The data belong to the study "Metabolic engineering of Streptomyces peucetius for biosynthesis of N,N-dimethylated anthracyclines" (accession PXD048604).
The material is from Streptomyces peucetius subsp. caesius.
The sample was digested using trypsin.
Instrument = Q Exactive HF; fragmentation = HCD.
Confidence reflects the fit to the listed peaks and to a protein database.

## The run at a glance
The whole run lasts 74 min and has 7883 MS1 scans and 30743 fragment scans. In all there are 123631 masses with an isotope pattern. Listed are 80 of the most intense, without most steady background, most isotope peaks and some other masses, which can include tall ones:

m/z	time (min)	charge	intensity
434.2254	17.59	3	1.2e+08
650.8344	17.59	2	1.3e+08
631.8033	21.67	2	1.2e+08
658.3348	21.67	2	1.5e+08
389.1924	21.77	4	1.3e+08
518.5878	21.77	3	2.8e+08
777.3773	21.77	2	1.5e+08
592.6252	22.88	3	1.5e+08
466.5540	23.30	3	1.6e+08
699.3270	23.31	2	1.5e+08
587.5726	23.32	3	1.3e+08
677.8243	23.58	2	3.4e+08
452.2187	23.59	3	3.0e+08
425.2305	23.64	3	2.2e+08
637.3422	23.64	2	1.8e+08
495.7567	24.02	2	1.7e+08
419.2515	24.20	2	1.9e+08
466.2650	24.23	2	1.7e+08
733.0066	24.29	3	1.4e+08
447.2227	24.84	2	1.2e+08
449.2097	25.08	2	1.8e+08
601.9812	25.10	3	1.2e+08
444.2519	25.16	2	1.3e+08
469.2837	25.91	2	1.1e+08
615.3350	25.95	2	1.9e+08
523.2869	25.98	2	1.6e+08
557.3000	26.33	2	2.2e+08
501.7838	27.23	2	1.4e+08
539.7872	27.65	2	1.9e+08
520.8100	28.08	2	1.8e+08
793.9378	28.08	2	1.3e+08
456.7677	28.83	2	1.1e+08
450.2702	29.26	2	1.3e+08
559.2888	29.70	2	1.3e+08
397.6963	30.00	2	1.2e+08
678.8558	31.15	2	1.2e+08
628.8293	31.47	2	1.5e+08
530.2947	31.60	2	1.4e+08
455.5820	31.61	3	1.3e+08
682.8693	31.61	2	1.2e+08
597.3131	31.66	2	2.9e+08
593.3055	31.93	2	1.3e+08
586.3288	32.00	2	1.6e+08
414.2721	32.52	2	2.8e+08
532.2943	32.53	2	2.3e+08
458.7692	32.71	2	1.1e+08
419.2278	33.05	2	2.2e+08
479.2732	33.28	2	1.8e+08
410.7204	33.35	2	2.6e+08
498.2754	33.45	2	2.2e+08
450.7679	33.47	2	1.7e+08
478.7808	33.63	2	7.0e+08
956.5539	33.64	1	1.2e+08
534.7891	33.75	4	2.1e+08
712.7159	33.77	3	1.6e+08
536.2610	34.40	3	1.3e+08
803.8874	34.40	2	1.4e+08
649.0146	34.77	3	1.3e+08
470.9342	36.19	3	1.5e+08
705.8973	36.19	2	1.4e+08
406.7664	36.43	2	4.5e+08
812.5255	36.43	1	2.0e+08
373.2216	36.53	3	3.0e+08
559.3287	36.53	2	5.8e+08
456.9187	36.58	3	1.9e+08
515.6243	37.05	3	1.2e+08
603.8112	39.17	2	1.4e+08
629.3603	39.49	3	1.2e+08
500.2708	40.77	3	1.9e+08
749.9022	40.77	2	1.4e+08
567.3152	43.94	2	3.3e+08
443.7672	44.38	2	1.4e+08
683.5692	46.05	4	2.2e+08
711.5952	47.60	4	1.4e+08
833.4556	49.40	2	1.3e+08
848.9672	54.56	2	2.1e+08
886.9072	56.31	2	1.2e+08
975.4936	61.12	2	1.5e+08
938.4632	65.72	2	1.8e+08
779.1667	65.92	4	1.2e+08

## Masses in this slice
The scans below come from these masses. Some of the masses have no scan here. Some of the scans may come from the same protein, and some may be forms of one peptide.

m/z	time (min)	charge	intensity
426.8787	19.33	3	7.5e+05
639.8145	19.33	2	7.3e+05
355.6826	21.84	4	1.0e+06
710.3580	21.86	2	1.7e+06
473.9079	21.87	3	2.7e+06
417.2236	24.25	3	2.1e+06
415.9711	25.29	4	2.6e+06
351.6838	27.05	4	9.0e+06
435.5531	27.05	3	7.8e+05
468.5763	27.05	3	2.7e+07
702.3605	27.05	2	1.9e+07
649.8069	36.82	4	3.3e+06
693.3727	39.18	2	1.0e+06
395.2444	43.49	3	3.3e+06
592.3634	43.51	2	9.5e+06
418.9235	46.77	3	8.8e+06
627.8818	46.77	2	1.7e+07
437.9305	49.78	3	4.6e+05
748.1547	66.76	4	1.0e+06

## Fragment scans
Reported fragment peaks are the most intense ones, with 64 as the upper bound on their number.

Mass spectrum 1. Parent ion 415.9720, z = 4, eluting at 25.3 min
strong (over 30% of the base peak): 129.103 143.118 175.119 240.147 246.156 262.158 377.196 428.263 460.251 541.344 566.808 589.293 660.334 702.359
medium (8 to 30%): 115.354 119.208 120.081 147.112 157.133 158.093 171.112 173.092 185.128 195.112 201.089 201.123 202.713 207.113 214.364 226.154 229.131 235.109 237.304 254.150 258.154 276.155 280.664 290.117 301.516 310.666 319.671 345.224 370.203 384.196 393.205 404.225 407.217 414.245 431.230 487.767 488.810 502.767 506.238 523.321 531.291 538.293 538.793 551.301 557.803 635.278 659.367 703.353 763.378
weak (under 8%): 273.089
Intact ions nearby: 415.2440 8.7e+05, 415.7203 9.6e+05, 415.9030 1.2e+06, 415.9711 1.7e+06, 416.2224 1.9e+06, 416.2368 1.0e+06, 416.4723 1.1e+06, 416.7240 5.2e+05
Assigned peaks:
mz,ion
120.081,imm(F)
158.093,y1-NH3
175.119,y1
229.131,y2-NH3
240.147,b2-H2O
246.156,y2
258.154,b2
276.155,b5++
310.666,b6-H2O++
319.671,b6++
377.196,y3
384.196,b7-H2O++
393.205,b7++
414.245,b4
506.238,y4
551.301,b5
635.278,y5
702.359,y12++
763.378,y6
Putative peptide: TRVGHSFIKEEMAR (0.99)

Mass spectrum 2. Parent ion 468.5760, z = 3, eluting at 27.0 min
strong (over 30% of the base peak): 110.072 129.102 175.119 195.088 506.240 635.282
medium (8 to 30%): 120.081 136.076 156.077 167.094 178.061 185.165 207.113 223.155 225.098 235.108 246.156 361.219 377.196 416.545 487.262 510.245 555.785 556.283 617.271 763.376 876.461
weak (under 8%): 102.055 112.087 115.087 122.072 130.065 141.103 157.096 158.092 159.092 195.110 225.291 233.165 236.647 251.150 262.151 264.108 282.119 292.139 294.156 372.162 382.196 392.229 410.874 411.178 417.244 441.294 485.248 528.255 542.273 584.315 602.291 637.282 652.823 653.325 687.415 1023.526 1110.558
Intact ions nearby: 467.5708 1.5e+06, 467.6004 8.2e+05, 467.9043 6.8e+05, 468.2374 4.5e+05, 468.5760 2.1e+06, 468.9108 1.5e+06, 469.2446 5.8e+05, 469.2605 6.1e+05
Compared with scan 1, the neutral mass is about 257.15 Da lighter. Shared peaks include scan 1's y1, y2, y3, y4, y5 and y6. Moved by the same mass: scan 1's b4 to 157.096 (b2 here), b5 to 294.156 (b3 here).
Assigned peaks:
mz,ion
102.055,imm(E)
110.072,imm(H)
112.087,imm(R-NH3)
120.081,imm(F)
129.102,a2
157.096,b2
158.092,y1-NH3
167.094,int(GH-CO)
175.119,y1
195.088,int(GH)
207.113,int(SF-CO)
225.098,int(HS)
235.108,int(SF)
246.156,y2
264.108,int(GHS-H2O)
282.119,int(GHS)
294.156,b3
377.196,y3
382.196,y6++
416.545,y10+++
485.248,int(HSFI)
506.240,y4
510.245,b5-H2O
528.255,b5
555.785,y9++
556.283,y9++ M+1
617.271,y5-H2O
635.282,y5
652.823,y11++
653.325,y11++ M+1
763.376,y6
876.461,y7
1023.526,y8
1110.558,y9
Putative peptide: VGHSFIKEEMAR (0.99)

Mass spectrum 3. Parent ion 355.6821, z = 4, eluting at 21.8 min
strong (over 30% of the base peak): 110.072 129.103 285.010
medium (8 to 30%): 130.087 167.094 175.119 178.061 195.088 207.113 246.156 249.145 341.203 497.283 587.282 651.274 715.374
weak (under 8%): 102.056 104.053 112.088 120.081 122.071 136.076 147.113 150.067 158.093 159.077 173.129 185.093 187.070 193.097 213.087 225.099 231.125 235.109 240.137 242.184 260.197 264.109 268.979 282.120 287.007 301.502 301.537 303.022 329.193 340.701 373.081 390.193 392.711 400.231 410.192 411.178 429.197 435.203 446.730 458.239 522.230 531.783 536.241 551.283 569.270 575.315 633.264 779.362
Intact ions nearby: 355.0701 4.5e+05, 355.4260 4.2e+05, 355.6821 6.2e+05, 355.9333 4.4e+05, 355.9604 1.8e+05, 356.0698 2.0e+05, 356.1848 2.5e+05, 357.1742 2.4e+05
Relative to scan 2, the neutral mass is about 15.99 Da heavier. Shared peaks include scan 2's y1 and y2. Shifted by that mass, divided by the ion's charge: that scan's y4 to 522.230, y5 to 651.274, y6 to 779.362, y6++ to 390.193.
Assigned peaks:
mz,ion
102.056,imm(E)
104.053,imm(M)
110.072,imm(H)
112.088,imm(R-NH3)
120.081,imm(F)
129.103,a2
158.093,y1-NH3
175.119,y1
246.156,y2
264.109,int(GHS-H2O)
282.120,int(GHS)
329.193,y3-CH4SO
390.193,y6++
446.730,y7++
522.230,y4
633.264,y5-H2O
651.274,y5
715.374,y6-CH4SO
779.362,y6
Putative peptide: VGHSFIKEEM[+15.9949]AR (0.99)

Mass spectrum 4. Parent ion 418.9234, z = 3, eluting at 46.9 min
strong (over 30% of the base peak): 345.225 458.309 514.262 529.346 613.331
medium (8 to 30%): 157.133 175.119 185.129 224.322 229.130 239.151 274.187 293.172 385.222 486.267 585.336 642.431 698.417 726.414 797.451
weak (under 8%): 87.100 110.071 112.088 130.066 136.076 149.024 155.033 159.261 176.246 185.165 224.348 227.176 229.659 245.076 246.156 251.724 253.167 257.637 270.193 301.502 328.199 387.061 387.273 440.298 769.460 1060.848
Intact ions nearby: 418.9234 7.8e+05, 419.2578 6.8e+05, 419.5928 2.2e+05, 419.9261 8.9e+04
Assigned peaks:
mz,ion
112.088,imm(R-NH3)
157.133,int(LA-CO)
185.129,int(LA)
229.130,y2-NH3
229.659,y4++
245.076,int(DE)
246.156,y2
253.167,b2-NH3
257.637,b4++
270.193,b2
328.199,y3-NH3
345.225,y3
385.222,b3
440.298,y4-H2O
458.309,y4
486.267,a4
514.262,b4
529.346,y5
585.336,a5
613.331,b5
642.431,y6
698.417,a6
726.414,b6
769.460,a7
797.451,b7
Putative peptide: IRDEVLALVRA (0.99)

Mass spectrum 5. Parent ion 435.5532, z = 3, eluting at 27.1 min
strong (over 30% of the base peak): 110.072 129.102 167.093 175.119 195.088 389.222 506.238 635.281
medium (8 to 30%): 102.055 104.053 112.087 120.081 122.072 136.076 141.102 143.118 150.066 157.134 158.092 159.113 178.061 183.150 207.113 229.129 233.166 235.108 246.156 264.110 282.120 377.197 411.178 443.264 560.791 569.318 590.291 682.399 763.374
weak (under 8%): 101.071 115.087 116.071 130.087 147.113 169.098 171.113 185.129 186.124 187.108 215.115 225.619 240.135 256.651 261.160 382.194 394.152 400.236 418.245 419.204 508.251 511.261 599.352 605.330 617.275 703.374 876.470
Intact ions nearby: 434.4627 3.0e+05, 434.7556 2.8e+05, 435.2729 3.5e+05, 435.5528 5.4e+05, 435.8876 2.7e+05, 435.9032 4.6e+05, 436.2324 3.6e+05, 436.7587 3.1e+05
Relative to scan 2, this peptide measures about 99.07 Da lighter. The two peak together, so the shorter may have broken off the longer in the ion source. Shared peaks include scan 2's y1, y2, y3, y4, y5, y6, y6++ and y7. Moved by the same mass: scan 2's b3 to 195.088 (b2 here).
Assigned peaks:
mz,ion
102.055,imm(E)
104.053,imm(M)
110.072,imm(H)
112.087,imm(R-NH3)
120.081,imm(F)
158.092,y1-NH3
167.093,a2
175.119,y1
195.088,b2
207.113,int(SF-CO)
229.129,y2-NH3
233.166,int(FI-CO)
235.108,int(SF)
246.156,y2
261.160,int(FI)
264.110,b3-H2O
282.120,b3
377.197,y3
382.194,y6++
411.178,b4-H2O
506.238,y4
617.275,y5-H2O
635.281,y5
763.374,y6
876.470,y7
Putative peptide: GHSFIKEEMAR (0.99)

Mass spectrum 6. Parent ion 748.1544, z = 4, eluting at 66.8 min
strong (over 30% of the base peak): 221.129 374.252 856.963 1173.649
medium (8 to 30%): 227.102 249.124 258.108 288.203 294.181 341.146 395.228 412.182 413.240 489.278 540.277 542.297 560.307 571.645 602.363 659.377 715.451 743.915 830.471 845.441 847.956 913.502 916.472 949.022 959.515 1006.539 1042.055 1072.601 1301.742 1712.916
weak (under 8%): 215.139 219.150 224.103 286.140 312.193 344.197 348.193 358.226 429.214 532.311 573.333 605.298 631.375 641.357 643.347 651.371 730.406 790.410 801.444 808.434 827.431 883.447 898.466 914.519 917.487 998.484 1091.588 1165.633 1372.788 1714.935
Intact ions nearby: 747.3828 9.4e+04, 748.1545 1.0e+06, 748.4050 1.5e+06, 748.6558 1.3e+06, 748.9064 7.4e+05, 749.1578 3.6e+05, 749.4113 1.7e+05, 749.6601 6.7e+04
Assigned peaks:
mz,ion
215.139,int(TL)
221.129,a2
227.102,int(PE)
249.124,b2
258.108,int(ADA)
286.140,int(VAD)
294.181,int(PTL-H2O)
312.193,int(PTL)
341.146,int(PEN)
348.193,int(TFV)
358.226,y6++
374.252,y3
412.182,int(PENA)
413.240,int(TPTL)
429.214,b4-H2O
489.278,y4
532.311,a5
540.277,int(PENAK)
542.297,b5-H2O
560.307,b5
571.645,y15+++
602.363,y5
643.347,b6-H2O
651.371,y11++
659.377,int(PTLTFV)
715.451,y6
743.915,y13++
790.410,b7-H2O
830.471,y7
847.956,y15-H2O++
856.963,y15++
913.502,y16++
949.022,y17++
959.515,y8
1006.539,y18++
1042.055,y19++
1072.601,y9
1091.588,y20++
1173.649,y10
1301.742,y11
1372.788,y12
1712.916,y15
Putative peptide: FTPTLTFVADALPENAKTIEDLLDKAR (0.99)

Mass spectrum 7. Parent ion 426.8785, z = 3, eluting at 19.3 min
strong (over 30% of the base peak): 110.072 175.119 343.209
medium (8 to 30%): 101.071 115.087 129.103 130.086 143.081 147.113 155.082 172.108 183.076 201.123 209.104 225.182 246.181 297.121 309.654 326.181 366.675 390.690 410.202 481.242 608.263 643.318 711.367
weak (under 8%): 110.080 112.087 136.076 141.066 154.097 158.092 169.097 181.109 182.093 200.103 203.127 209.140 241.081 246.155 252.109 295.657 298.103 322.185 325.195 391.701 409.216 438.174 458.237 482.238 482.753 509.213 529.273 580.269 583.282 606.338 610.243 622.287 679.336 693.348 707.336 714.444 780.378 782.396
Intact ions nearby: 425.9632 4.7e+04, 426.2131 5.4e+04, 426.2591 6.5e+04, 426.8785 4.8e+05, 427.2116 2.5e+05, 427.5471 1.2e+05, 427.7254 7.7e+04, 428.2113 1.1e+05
Assigned peaks:
mz,ion
101.071,a1
110.072,imm(H)
112.087,imm(R-NH3)
158.092,y1-NH3
169.097,int(PA)
172.108,y3++
175.119,y1
181.109,int(AH-CO)
182.093,b2-H2O
183.076,b2-NH3
200.103,b2
209.104,int(AH)
246.155,y2
252.109,int(HN)
297.121,b3-H2O
298.103,b3-NH3
309.654,b6-H2O++
322.185,int(LAH)
326.181,y3-NH3
343.209,y3
366.675,b7-H2O++
390.690,y7++
410.202,b4-H2O
438.174,int(HNAD)
458.237,y4
481.242,b5-H2O
482.753,y9++
529.273,y5
643.318,y6
780.378,y7
Putative peptide: QADLAHNADPAR (0.99)

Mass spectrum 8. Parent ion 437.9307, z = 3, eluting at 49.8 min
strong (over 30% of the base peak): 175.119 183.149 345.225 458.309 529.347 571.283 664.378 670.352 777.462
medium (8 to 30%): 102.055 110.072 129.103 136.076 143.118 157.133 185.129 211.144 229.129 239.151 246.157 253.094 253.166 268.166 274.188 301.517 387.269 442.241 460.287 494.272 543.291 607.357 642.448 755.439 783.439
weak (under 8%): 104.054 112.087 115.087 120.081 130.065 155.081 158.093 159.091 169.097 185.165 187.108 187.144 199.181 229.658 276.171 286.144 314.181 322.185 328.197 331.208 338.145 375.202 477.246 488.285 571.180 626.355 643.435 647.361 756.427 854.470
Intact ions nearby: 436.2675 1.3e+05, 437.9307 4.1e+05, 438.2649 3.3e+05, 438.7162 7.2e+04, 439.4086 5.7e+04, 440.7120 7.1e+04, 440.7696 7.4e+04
Assigned peaks:
mz,ion
102.055,imm(E)
112.087,imm(R-NH3)
143.118,a1
157.133,int(LA-CO)
185.129,int(LA)
229.129,y2-NH3
229.658,y4++
246.157,y2
286.144,b4++
328.197,y3-NH3
345.225,y3
442.241,b3
458.309,y4
529.347,y5
543.291,a4
571.283,b4
670.352,b5
755.439,a6
783.439,b6
854.470,b7
Putative peptide: [+57.0215]-IRDEVLALVRA (0.35) / IRD[+57.0215]EVLALVRA (0.30)
These differ only in where the modification sits.

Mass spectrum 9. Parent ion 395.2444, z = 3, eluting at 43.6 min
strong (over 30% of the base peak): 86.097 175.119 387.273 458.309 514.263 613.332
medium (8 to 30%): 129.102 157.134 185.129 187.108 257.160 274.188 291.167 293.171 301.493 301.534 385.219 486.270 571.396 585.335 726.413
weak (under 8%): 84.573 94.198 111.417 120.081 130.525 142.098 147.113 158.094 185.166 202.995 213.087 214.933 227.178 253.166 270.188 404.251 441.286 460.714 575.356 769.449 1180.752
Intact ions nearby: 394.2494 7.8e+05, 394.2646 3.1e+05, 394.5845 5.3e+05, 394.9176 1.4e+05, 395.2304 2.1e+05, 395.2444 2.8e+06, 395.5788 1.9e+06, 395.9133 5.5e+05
Relative to scan 4, this peptide measures about 71.04 Da lighter. The peaks in common include that scan's b2, b3, b4, b5 and b6. Moved by the same mass: that scan's y2 to 175.119 (y1 here), y3 to 274.188 (y2 here), y4 to 387.273 (y3 here), y5 to 458.309 (y4 here), y6 to 571.396 (y5 here).
Assigned peaks:
mz,ion
86.097,imm(L/I)
157.134,int(LA-CO)
158.094,y1-NH3
175.119,y1
185.129,int(LA)
253.166,b2-NH3
257.160,y2-NH3
270.188,b2
274.188,y2
385.219,b3
387.273,y3
441.286,y4-NH3
458.309,y4
486.270,a4
514.263,b4
571.396,y5
585.335,a5
613.332,b5
726.413,b6
Putative peptide: IRDEVLALVR (0.99)

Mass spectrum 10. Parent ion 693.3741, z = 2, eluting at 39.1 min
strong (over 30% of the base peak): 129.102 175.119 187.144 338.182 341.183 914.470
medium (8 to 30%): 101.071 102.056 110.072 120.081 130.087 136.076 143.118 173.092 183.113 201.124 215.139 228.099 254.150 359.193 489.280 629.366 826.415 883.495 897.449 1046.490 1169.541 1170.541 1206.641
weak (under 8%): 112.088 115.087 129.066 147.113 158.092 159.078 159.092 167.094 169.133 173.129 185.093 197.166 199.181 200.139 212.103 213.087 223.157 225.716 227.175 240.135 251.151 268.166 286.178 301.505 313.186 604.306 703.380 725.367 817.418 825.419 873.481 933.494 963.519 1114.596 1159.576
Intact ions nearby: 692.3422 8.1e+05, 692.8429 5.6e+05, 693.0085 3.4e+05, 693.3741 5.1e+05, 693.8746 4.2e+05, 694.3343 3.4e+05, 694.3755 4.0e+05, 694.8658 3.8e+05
Assigned peaks:
mz,ion
112.088,imm(R-NH3)
158.092,y1-NH3
173.129,a2
175.119,y1
183.113,b2-H2O
201.124,b2
254.150,b3-H2O
341.183,b4-H2O
359.193,b4
489.280,y5
604.306,y6
703.380,y7
817.418,y8
897.449,y9-NH3
914.470,y9
1114.596,y11
Putative peptide: LSASIPNVDAATAR (0.99)

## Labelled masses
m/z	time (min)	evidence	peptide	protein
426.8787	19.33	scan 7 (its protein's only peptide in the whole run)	QADLAHNADPAR	HD domain-containing protein (A0ABY6I558) (rests on one peptide)
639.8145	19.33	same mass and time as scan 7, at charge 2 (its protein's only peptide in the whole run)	QADLAHNADPAR	HD domain-containing protein (A0ABY6I558) (rests on one peptide)
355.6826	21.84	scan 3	VGHSFIKEEM[+15.9949]AR	Phosphomannomutase/phosphoglucomutase (A0ABY6I626)
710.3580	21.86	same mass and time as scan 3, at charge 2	VGHSFIKEEM[+15.9949]AR	Phosphomannomutase/phosphoglucomutase (A0ABY6I626)
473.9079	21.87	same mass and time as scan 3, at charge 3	VGHSFIKEEM[+15.9949]AR	Phosphomannomutase/phosphoglucomutase (A0ABY6I626)
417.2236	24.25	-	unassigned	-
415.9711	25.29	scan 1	TRVGHSFIKEEMAR	Phosphomannomutase/phosphoglucomutase (A0ABY6I626)
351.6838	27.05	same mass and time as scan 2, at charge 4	VGHSFIKEEMAR	Phosphomannomutase/phosphoglucomutase (A0ABY6I626)
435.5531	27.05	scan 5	GHSFIKEEMAR	Phosphomannomutase/phosphoglucomutase (A0ABY6I626)
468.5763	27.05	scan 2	VGHSFIKEEMAR	Phosphomannomutase/phosphoglucomutase (A0ABY6I626)
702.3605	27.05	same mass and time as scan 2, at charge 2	VGHSFIKEEMAR	Phosphomannomutase/phosphoglucomutase (A0ABY6I626)
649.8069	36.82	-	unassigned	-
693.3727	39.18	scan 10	LSASIPNVDAATAR	-
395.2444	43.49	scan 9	IRDEVLALVR	Phosphomannomutase/phosphoglucomutase (A0ABY6I626)
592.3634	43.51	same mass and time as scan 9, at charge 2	IRDEVLALVR	Phosphomannomutase/phosphoglucomutase (A0ABY6I626)
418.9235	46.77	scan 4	IRDEVLALVRA	Phosphomannomutase/phosphoglucomutase (A0ABY6I626)
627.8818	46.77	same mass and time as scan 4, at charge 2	IRDEVLALVRA	Phosphomannomutase/phosphoglucomutase (A0ABY6I626)
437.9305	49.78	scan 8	[+57.0215]-IRDEVLALVRA (only a guess)	Phosphomannomutase/phosphoglucomutase (A0ABY6I626), if the peptide is right
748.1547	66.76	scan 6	FTPTLTFVADALPENAKTIEDLLDKAR	-

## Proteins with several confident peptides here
- Scans 1, 2, 3, 4, 5 and 9: 5 peptides of Phosphomannomutase/phosphoglucomutase (OGH68_13780, A0ABY6I626). These scans cover residues 305-318 and 443-453 of its 453 residues. Scan 8 may belong here too.